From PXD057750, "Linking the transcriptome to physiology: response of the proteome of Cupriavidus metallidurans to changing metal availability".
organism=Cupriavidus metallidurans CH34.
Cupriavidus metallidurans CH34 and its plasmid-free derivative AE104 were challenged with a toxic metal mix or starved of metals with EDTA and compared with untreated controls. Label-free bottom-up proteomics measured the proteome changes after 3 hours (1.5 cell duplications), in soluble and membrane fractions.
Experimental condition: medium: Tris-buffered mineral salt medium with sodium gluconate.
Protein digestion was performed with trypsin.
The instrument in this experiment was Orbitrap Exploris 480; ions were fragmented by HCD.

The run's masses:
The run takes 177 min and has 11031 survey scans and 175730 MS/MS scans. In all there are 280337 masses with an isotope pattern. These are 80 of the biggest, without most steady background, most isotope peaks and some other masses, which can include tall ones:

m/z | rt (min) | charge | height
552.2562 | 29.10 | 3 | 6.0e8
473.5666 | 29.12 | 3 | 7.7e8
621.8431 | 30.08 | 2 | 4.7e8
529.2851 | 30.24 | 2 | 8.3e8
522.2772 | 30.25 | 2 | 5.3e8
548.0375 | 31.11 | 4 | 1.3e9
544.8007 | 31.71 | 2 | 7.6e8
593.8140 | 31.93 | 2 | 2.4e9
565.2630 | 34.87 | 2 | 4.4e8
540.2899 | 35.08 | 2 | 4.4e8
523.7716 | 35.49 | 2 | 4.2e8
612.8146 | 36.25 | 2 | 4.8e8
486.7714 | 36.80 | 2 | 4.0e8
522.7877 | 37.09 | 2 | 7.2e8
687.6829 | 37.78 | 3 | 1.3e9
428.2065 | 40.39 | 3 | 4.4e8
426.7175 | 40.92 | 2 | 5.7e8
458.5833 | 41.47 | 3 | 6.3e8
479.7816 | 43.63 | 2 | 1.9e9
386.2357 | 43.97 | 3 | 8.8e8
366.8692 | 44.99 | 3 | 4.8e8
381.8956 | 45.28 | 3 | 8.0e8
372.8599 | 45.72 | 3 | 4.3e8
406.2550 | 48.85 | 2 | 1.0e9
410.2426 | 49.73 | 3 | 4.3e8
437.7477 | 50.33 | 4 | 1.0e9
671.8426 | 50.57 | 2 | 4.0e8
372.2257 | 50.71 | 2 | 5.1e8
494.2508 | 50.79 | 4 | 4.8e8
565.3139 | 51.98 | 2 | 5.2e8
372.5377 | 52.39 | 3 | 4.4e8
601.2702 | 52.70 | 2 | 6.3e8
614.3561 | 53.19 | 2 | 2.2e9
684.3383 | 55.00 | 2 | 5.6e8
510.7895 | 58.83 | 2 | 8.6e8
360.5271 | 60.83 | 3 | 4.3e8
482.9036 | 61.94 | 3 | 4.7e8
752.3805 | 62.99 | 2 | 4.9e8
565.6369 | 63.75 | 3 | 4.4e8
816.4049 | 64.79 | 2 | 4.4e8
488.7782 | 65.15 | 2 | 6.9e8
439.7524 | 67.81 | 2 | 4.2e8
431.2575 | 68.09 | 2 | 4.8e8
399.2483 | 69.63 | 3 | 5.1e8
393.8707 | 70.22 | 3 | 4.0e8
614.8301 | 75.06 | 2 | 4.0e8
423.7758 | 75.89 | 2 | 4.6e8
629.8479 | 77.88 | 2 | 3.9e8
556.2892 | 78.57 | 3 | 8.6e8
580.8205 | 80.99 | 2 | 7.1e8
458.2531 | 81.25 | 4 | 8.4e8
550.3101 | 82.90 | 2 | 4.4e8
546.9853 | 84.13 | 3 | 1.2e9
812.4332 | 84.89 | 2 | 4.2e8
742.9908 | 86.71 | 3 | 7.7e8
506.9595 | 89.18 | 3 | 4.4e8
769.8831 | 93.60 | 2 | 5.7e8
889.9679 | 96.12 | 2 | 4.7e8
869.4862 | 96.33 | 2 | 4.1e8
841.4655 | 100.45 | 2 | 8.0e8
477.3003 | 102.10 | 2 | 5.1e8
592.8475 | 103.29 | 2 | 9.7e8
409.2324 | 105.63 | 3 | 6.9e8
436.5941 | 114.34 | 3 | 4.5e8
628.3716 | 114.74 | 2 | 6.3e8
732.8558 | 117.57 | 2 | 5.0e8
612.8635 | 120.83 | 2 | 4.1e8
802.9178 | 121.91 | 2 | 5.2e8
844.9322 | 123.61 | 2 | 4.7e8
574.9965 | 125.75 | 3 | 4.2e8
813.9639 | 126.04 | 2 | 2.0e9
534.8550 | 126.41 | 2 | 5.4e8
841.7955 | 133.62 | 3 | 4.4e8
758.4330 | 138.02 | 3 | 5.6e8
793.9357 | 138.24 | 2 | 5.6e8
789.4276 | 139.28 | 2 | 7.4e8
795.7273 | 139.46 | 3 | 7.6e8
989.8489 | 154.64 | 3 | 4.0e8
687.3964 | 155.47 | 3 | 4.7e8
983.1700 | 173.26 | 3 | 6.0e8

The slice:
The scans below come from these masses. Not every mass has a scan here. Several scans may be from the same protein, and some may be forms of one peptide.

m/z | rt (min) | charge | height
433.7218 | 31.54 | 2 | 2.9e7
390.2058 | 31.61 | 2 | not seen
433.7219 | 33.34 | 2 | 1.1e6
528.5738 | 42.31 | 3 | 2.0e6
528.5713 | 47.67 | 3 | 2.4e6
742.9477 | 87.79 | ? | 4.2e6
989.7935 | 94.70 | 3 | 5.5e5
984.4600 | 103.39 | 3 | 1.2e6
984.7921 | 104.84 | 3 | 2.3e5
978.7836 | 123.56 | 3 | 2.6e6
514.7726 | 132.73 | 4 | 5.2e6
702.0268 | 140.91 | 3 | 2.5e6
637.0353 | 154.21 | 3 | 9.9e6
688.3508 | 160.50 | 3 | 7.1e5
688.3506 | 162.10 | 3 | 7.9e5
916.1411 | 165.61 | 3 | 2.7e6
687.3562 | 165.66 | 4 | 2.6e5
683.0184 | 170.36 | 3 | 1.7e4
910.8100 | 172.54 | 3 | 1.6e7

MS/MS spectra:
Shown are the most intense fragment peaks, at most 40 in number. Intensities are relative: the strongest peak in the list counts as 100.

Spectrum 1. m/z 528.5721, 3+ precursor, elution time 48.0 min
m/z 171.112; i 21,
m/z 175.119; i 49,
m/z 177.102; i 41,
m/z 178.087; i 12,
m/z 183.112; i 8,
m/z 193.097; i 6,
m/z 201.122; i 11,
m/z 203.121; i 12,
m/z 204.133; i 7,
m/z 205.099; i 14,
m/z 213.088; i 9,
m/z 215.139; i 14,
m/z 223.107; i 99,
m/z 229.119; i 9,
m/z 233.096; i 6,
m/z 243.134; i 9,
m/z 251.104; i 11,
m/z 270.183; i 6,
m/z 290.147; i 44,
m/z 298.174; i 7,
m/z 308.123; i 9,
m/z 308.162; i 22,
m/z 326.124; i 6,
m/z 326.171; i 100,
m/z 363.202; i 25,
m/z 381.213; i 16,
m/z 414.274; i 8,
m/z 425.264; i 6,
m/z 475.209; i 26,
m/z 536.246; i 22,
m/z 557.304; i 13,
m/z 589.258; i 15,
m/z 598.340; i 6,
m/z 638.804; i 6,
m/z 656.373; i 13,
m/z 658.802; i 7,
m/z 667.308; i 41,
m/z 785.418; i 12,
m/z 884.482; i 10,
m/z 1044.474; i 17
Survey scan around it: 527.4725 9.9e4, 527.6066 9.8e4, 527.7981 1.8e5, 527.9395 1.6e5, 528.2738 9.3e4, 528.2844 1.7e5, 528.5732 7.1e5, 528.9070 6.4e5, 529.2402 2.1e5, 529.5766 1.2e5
Rank 1: SYGVIDGREW(ox)DDR (tentative)
Identified fragments:
y1	175.119
internal ID-28	201.122
a2	223.107
internal ID	229.119
b2-18	233.096
b2	251.104
internal GVI	270.183
y2	290.147
b3	308.123
y7^2	475.209
y9^2	589.258
y10^2	638.804
y11-17^2	658.802
y11^2	667.308

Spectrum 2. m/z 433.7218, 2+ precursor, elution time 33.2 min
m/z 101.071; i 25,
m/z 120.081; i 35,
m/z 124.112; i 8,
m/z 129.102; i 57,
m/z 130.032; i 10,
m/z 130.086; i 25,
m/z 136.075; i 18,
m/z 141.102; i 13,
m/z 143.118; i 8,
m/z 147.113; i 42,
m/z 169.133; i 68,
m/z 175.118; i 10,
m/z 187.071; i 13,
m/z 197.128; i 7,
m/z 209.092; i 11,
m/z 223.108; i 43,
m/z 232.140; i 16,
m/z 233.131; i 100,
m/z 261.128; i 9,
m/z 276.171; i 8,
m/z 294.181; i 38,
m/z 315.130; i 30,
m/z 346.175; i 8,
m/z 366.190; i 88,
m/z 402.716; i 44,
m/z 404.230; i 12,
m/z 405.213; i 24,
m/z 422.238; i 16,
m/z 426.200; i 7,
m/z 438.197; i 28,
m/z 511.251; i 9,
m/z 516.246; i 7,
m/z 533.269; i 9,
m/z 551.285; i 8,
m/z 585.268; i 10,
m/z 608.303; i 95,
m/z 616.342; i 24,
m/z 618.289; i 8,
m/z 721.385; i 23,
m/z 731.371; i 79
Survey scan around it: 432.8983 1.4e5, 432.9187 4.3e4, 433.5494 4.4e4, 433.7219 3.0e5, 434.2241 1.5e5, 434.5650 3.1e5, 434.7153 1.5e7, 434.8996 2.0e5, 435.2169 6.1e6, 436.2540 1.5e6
Rank 1: SYGVIDGR (good)
Identified fragments:
Y immonium	136.075
y1	175.118
a2	223.108
y2	232.140
y6	616.342

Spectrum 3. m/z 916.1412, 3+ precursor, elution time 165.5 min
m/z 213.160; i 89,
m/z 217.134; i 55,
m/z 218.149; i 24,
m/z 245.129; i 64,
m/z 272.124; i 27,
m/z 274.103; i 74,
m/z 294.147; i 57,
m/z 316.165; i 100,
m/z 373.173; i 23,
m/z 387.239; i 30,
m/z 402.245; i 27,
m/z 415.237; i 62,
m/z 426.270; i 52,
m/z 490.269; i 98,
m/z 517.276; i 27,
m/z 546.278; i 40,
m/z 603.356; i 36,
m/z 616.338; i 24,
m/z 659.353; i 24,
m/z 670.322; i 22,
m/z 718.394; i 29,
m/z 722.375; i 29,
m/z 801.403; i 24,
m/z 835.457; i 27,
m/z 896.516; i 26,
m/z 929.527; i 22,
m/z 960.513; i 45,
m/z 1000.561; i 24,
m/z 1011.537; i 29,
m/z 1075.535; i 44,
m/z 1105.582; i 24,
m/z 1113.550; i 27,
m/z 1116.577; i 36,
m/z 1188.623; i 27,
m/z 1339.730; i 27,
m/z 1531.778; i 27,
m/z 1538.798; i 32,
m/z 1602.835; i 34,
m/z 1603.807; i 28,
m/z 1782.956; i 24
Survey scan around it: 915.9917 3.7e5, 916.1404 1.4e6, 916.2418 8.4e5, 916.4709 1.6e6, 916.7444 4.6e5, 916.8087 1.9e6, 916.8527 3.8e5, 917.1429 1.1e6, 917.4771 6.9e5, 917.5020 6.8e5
Rank 1: LVGDTPFAVMLADDLLDGGKDLPVM(ox)K (good)
Identified fragments:
b2	213.160
internal VGD	272.124
internal GDT	274.103
y2	294.147
internal PFA	316.165
internal VGDT	373.173
internal PFAV	415.237
y4-64	426.270
y4	490.269
internal PFAVM	546.278
y5	603.356
y6	718.394
b8	801.403
y9-64	896.516
y9	960.513
y10	1075.535
y11	1188.623
y14	1531.778
y15-64	1538.798
y15	1602.835

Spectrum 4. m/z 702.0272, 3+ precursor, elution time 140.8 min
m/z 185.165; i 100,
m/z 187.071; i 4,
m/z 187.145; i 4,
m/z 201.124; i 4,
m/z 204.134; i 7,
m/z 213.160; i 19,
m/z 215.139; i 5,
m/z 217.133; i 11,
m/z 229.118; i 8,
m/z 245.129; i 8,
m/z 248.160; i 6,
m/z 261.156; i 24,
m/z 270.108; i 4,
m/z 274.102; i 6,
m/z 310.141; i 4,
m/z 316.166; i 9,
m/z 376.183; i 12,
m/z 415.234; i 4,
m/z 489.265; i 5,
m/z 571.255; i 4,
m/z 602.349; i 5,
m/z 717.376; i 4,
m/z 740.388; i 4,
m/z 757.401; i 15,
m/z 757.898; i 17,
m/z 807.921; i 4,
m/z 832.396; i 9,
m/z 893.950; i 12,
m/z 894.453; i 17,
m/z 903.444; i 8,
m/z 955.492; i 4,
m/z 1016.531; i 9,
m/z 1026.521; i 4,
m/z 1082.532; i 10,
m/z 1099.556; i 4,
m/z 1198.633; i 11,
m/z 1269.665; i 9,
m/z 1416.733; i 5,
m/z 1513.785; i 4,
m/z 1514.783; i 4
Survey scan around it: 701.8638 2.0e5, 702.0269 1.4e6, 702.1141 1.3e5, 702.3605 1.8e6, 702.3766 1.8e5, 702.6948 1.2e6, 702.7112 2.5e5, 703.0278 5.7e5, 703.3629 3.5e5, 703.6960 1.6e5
Rank 1: LVGDTPFAVM(cam)LADDLLDGGK (speculative); else LVGD(cam)TPFAVMLADDLLDGGK (speculative)
The fragments leave the site open.
Identified fragments (best match):
a2	185.165
internal AD	187.071
internal DL-28	201.124
y2	204.134
b2	213.160
internal PF-28	217.133
internal DL	229.118
internal PF	245.129
y3	261.156
internal GDT	274.102
internal PFA	316.166
y4	376.183
internal PFAV	415.234
y5	489.265
y6	602.349
y7	717.376
y8	832.396
y9	903.444
y10	1016.531

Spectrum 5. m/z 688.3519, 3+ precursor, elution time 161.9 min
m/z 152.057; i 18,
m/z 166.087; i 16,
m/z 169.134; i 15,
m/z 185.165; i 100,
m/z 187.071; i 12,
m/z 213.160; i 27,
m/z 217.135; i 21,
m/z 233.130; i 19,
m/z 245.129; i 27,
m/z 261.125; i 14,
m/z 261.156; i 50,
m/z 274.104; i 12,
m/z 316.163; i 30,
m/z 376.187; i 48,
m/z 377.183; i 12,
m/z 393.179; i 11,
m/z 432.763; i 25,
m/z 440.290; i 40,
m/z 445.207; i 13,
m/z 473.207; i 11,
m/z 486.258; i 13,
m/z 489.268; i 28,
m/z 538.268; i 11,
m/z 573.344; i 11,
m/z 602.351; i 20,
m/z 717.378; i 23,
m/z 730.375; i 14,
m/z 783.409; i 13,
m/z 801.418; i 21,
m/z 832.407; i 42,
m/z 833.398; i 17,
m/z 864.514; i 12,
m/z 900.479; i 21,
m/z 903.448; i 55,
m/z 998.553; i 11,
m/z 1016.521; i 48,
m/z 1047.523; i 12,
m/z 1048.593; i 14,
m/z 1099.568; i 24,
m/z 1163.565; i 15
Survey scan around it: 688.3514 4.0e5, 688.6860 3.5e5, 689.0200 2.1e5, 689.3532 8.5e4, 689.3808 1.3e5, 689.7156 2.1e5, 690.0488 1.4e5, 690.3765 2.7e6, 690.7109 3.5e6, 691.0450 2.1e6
Rank 1: LVGDTPFAVM(ox)LADDLLDGGK (firm)
Identified fragments:
a2	185.165
internal AD	187.071
b2	213.160
internal PF-28	217.135
internal PF	245.129
y3	261.156
internal GDT	274.104
y4	376.187
b5	486.258
y5	489.268
y6	602.351
y7	717.378
b7	730.375
b8-18	783.409
b8	801.418
y8	832.407
b9	900.479
y9	903.448
y10	1016.521
b10	1047.523
y11-64	1099.568
y11	1163.565

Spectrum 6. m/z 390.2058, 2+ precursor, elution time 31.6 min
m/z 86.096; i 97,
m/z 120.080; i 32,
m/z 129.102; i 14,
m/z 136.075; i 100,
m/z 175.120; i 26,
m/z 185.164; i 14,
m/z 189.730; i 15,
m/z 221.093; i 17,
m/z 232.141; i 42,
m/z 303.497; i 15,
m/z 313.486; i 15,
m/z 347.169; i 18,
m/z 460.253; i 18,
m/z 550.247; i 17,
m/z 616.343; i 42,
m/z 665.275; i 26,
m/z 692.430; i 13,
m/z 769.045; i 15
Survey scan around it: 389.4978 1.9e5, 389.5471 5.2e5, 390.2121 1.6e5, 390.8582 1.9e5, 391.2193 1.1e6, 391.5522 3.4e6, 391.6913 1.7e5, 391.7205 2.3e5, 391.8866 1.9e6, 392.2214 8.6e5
Against scan 2, this peptide measures about 87.03 Da lighter. Shared peaks include that scan's y1, y2 and y6.
Rank 1: YGVIDGR (firm)
Identified fragments:
L/I immonium	86.096
Y immonium	136.075
y1	175.120
b2	221.093
y2	232.141
y3	347.169
y4	460.253
y6	616.343

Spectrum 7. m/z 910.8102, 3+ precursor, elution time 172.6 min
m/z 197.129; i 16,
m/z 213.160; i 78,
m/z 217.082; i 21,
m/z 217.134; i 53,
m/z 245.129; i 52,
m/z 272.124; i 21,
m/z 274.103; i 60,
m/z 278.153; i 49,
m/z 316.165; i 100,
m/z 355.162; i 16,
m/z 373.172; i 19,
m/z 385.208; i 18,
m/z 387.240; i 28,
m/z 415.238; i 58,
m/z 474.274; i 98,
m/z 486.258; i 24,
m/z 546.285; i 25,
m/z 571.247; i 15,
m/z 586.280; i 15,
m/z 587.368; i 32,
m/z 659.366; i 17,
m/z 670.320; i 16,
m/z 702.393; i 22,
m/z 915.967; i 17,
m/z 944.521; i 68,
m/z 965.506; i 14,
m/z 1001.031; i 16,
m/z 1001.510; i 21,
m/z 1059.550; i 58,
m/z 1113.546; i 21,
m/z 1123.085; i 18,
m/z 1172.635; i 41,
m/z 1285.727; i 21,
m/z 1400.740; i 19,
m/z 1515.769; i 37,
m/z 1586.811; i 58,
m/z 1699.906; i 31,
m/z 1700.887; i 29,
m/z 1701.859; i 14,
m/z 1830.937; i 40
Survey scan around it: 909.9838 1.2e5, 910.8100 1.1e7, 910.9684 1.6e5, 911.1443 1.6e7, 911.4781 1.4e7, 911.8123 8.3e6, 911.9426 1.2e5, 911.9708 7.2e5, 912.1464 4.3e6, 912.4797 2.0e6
Relative to scan 3, this peptide measures about 15.99 Da lighter. Recurring here: scan 3's b2. Moved by the same mass: that scan's y2 to 278.153, y4 to 474.274, y5 to 587.368, y6 to 702.393, y9 to 944.521.
Rank 1: LVGDTPFAVMLADDLLDGGKDLPVMK (firm)
Identified fragments:
internal PV	197.129
b2	213.160
internal DT	217.082
internal PF-28	217.134
internal PF	245.129
internal VGD	272.124
internal GDT	274.103
y2	278.153
internal PFA	316.165
internal VGDT	373.172
b4	385.208
internal PFAV	415.238
y4	474.274
b5	486.258
y5	587.368
y6	702.393
y17^2	915.967
y9	944.521
y18^2	965.506
y19^2	1001.031
y10	1059.550
y21^2	1123.085
y11	1172.635
y12	1285.727
y13	1400.740
y14	1515.769
y15	1586.811
y16	1699.906
y17	1830.937

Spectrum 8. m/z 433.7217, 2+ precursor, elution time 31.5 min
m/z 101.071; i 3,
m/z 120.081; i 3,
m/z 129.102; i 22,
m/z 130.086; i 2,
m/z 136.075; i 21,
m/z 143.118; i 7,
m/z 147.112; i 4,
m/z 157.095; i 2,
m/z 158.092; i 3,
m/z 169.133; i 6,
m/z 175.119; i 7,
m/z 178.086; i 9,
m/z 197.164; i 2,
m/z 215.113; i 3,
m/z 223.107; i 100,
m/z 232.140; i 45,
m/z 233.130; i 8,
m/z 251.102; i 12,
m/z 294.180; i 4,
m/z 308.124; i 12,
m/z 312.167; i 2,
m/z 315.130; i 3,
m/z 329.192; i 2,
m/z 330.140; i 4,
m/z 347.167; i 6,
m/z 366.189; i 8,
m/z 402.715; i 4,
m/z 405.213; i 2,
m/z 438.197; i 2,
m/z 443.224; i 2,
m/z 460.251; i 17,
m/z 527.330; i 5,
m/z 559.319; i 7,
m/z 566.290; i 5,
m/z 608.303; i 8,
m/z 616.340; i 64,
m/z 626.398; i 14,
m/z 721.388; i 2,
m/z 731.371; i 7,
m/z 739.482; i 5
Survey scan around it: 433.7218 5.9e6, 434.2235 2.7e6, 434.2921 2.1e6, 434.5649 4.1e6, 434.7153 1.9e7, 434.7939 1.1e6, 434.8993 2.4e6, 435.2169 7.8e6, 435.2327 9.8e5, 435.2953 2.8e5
Same precursor as scan 2, but 2 min earlier. The peaks in common include scan 2's y1, y2 and y6.
Rank 1: SYGVIDGR (firm)
Identified fragments:
internal GV-28	129.102
Y immonium	136.075
internal GV	157.095
y1-17	158.092
y1	175.119
y2-17	215.113
a2	223.107
y2	232.140
b2	251.102
b3	308.124
y3-17	330.140
y3	347.167
y4-17	443.224
y4	460.251
y5	559.319
y6	616.340
Likely interfering peptide: KIVVVPGR (2+, m/z 434.29): y3 329.192, y5 527.330, y6 626.398, y7 739.482

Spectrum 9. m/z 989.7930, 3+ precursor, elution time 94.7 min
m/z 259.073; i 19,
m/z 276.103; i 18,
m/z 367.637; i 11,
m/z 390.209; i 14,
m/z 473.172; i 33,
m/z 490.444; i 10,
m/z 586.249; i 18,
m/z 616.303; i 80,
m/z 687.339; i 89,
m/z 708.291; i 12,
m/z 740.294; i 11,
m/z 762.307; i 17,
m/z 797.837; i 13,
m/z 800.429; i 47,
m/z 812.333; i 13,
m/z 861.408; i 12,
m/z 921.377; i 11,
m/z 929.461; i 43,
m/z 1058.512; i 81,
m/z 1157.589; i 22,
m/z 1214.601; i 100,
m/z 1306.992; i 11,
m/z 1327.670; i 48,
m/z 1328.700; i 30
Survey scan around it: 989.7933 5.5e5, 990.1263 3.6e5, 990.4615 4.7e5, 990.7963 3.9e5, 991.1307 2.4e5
Rank 1: QM(ox)VDIYNHYNC(cam)SVLGVEEIAPEQSR (good)
Identified fragments:
b2-17	259.073
b2	276.103
y3	390.209
b4-17	473.172
b5-17	586.249
y5	616.303
y6	687.339
b12-18^2	762.307
y7	800.429
b13-17^2	812.333
y8	929.461
y9	1058.512
y10	1157.589
y11	1214.601
y12	1327.670

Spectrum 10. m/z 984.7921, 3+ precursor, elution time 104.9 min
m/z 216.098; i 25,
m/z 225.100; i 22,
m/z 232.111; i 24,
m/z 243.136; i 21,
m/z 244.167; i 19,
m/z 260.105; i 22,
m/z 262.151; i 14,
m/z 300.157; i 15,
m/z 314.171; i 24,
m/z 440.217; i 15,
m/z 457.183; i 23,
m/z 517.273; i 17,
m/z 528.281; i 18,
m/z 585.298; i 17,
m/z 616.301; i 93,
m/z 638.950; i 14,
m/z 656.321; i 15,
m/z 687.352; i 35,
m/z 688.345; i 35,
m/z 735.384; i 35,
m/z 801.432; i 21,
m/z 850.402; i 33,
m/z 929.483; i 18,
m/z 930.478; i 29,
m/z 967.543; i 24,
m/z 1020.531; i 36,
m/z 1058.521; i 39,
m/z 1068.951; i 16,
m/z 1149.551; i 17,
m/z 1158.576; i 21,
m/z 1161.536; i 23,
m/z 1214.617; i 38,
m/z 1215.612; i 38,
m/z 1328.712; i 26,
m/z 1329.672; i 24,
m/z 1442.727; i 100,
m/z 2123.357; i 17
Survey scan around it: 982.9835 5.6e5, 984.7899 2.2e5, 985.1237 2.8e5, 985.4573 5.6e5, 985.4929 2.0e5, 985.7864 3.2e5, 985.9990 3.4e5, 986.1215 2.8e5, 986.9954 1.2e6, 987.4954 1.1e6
Rank 1: QMVDIYNHYNC(cam)SVLGVEEIAPEQSR with an M+1 precursor (fair); else QMVDIYN(deam)HYNC(cam)SVLGVEEIAPEQSR (speculative); else QMVDIYNHYN(deam)C(cam)SVLGVEEIAPEQSR (speculative)
The 1 Da shift has two readings: isotope or deamidation.
Identified fragments (best match):
a2	232.111
b2	260.105
y2	262.151
internal EIA	314.171
b4-17	457.183
y5	616.301
y6	687.352
y8	929.483
y8 iso1	930.478
y9	1058.521
y11	1214.617
y11 iso1	1215.612

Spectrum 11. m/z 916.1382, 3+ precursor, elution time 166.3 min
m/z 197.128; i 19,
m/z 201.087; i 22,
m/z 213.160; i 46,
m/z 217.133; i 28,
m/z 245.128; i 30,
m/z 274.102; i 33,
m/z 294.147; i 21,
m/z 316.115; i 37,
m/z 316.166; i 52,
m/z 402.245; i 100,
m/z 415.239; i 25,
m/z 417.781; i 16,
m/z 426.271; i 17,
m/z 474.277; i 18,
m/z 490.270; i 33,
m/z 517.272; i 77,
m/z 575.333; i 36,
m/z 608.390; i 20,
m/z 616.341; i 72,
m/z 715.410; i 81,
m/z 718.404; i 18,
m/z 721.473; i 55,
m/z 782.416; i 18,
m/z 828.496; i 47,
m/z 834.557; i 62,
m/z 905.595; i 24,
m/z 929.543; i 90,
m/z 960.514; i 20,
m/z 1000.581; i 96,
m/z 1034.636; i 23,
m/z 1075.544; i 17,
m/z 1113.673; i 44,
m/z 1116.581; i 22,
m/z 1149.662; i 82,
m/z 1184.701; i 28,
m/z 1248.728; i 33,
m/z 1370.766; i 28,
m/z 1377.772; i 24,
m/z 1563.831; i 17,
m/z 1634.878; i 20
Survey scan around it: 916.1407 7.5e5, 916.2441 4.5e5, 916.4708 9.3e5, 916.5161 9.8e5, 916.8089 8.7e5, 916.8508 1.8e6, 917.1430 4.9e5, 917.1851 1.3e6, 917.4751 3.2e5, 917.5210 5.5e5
Same precursor as scan 3. Recurring here: that scan's b2, y2, y4, y9 and y10.
Rank 1: LVGDTPFAVMLADDLLDGGKDLPVM(ox)K (tentative)
Identified fragments:
b2	213.160
y2	294.147
y4-64	426.271
y4	490.270
y9	960.514
y10	1075.544

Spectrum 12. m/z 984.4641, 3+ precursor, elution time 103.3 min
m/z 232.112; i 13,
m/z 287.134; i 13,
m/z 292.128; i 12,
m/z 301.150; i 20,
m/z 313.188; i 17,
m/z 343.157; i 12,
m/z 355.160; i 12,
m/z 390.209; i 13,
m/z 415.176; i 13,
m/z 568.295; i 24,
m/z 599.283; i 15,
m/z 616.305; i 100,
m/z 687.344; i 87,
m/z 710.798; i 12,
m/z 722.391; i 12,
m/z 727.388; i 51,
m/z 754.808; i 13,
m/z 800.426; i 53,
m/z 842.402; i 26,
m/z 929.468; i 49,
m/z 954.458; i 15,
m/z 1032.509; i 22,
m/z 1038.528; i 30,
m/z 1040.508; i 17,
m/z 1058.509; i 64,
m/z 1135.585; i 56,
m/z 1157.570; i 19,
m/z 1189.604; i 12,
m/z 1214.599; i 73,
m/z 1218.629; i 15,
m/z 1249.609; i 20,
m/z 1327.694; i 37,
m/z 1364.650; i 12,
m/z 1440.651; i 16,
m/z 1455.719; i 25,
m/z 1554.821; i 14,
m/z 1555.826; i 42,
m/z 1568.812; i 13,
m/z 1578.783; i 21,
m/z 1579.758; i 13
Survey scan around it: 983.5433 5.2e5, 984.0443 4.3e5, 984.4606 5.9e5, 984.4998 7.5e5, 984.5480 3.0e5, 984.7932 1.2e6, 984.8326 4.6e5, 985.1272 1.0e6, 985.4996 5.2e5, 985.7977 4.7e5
Against scan 9, the neutral mass is about 15.99 Da lighter. The peaks in common include that scan's y5, y6, y7, y8, y9, y10, y11 and y12.
Rank 1: QMVDIYNHYNC(cam)SVLGVEEIAPEQSR (good)
Identified fragments:
a2	232.112
internal PEQ	355.160
y3	390.209
y5-17	599.283
y5	616.305
y6	687.344
b11-18^2	710.798
y7	800.426
y8	929.468
y9-18	1040.508
y9	1058.509
y10	1157.570
y11	1214.599
y12	1327.694

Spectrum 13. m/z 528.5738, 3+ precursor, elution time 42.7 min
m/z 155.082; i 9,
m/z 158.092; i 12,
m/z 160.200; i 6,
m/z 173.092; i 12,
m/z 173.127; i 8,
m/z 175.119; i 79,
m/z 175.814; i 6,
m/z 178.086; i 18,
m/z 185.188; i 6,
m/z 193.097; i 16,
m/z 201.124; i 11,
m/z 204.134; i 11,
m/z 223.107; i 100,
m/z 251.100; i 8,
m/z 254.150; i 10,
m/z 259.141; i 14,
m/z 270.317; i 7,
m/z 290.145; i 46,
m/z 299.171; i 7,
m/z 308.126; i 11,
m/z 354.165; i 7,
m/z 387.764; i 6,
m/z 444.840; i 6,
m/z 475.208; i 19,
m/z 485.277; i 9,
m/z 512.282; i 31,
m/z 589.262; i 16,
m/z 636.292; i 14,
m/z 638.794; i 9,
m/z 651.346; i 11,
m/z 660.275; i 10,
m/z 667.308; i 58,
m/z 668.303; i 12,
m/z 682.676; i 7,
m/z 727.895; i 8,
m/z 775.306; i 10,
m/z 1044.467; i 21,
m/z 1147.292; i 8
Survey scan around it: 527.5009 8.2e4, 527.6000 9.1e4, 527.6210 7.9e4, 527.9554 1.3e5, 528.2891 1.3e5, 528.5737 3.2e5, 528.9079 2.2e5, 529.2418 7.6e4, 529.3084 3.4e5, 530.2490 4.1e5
Compared with scan 8, the neutral mass is about 717.27 Da heavier. The peaks in common include scan 8's b2, b3 and y1.
Rank 1: SYGVIDGREW(ox)DDR (fair)
Identified fragments:
y1-17	158.092
y1	175.119
a2	223.107
b2	251.100
y2	290.145
b3	308.126
y7^2	475.208
y9^2	589.262
y10^2	638.794
y11^2	667.308

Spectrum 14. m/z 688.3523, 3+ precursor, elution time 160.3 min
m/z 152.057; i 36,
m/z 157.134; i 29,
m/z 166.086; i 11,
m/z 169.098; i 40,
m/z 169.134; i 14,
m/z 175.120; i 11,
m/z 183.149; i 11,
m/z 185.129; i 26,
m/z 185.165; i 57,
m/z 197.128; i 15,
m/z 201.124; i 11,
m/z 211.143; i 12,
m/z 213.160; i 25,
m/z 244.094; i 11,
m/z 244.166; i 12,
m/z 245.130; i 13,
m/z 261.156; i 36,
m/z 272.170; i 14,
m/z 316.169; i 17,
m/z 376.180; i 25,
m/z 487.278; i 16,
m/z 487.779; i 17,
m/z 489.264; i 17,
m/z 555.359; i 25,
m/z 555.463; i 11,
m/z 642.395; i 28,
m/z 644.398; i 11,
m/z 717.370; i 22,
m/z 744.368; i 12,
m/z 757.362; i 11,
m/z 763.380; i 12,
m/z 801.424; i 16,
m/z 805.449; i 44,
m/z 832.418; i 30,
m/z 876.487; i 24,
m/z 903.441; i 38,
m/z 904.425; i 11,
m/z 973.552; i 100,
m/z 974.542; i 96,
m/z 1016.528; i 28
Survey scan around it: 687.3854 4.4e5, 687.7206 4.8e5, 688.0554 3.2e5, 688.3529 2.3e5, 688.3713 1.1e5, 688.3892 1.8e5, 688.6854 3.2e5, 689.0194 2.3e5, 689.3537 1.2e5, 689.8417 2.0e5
Same precursor as scan 5, but 2 min earlier. Recurring here: that scan's b8, y3, y4, y5, y7, y8, y9 and y10.
Rank 1: LVGDTPFAVM(ox)LADDLLDGGK (good)
Identified fragments:
a2	185.165
b2	213.160
y3	261.156
internal PFA	316.169
y4	376.180
y5	489.264
y7	717.370
b8	801.424
y8	832.418
y9	903.441
y10	1016.528

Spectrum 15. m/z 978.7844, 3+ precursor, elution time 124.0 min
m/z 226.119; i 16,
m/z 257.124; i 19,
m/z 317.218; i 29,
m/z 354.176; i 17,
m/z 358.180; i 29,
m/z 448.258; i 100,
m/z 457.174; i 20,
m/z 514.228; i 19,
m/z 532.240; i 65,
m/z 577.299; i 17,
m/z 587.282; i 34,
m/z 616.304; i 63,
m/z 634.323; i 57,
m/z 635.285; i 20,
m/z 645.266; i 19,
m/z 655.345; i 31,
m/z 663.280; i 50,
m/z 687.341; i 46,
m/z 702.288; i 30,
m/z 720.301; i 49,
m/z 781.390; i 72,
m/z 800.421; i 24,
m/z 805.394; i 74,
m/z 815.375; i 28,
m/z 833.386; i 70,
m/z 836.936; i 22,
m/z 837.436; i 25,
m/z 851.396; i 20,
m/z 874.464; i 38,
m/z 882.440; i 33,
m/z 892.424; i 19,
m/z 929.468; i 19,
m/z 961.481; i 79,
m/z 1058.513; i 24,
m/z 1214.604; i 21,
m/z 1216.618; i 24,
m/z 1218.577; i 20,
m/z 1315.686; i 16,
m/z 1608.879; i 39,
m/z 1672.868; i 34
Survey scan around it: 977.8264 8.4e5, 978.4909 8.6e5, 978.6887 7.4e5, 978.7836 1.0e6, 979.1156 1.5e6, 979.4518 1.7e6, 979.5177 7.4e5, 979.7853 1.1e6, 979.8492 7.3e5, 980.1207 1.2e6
Compared with scan 12, this peptide measures about 17.04 Da lighter. The peaks in common include scan 12's y5, y6, y7, y8, y9 and y11.
Rank 1: (pyro)-QMVDIYNHYNC(cam)SVLGVEEIAPEQSR (good)
Identified fragments:
b4	457.174
y5	616.304
y12-18^2	655.345
y6	687.341
b11-18^2	702.288
y7	800.421
y8	929.468
y9	1058.513
y11	1214.604

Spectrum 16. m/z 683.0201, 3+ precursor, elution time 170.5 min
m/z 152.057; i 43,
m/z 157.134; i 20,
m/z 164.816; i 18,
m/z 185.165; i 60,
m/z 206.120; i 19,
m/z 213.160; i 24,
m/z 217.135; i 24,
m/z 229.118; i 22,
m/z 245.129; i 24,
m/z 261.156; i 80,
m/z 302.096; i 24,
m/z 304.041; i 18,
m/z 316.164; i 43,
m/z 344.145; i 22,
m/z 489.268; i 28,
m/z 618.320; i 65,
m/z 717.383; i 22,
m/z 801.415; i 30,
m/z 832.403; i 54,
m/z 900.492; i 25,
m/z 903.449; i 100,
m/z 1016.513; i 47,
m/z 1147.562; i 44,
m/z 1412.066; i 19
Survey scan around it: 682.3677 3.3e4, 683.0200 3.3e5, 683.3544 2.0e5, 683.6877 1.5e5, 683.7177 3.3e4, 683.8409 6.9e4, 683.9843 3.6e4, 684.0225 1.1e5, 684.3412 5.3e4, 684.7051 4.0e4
Compared with scan 5, this peptide measures about 16.00 Da lighter. Recurring here: that scan's b8, b9, y3, y5, y7, y8, y9 and y10. Moved by the same mass: that scan's y11 to 1147.562.
Rank 1: LVGDTPFAVMLADDLLDGGK (good)
Identified fragments:
a2	185.165
b2	213.160
internal PF-28	217.135
internal DL	229.118
internal PF	245.129
y3	261.156
internal ADD	302.096
internal PFA	316.164
internal DDL	344.145
y5	489.268
y7	717.383
b8	801.415
y8	832.403
b9	900.492
y9	903.449
y10	1016.513
y11	1147.562

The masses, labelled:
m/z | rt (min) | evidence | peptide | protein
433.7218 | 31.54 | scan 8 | SYGVIDGR | galU
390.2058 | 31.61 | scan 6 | YGVIDGR | galU
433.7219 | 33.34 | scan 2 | SYGVIDGR | galU
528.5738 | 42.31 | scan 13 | SYGVIDGREW(ox)DDR (uncertain) | galU, if the peptide is right
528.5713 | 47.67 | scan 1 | SYGVIDGREW(ox)DDR (uncertain) | galU, if the peptide is right
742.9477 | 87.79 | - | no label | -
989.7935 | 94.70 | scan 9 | QM(ox)VDIYNHYNC(cam)SVLGVEEIAPEQSR | galU
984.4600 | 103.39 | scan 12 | QMVDIYNHYNC(cam)SVLGVEEIAPEQSR | galU
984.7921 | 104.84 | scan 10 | QMVDIYNHYNC(cam)SVLGVEEIAPEQSR with an M+1 precursor (uncertain) | galU
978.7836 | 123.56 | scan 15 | (pyro)-QMVDIYNHYNC(cam)SVLGVEEIAPEQSR | galU
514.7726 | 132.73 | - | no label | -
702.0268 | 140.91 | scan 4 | LVGDTPFAVM(cam)LADDLLDGGK (only a guess) | galU, if the peptide is right
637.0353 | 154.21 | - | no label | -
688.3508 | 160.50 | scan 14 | LVGDTPFAVM(ox)LADDLLDGGK | galU
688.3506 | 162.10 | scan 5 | LVGDTPFAVM(ox)LADDLLDGGK | galU
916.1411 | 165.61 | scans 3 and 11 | LVGDTPFAVMLADDLLDGGKDLPVM(ox)K | galU
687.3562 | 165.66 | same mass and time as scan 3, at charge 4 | LVGDTPFAVMLADDLLDGGKDLPVM(ox)K | galU
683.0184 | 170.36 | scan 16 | LVGDTPFAVMLADDLLDGGK | galU
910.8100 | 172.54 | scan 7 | LVGDTPFAVMLADDLLDGGKDLPVMK | galU

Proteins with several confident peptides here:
- Scans 2, 3, 5, 6, 7, 8, 9, 10, 12, 14, 15 and 16: 5 peptides of UTP--glucose-1-phosphate uridylyltransferase (galU, Q1LK18). These scans cover residues 122-180 of its 299 residues. Scans 1, 4, 11 and 13 may belong here too.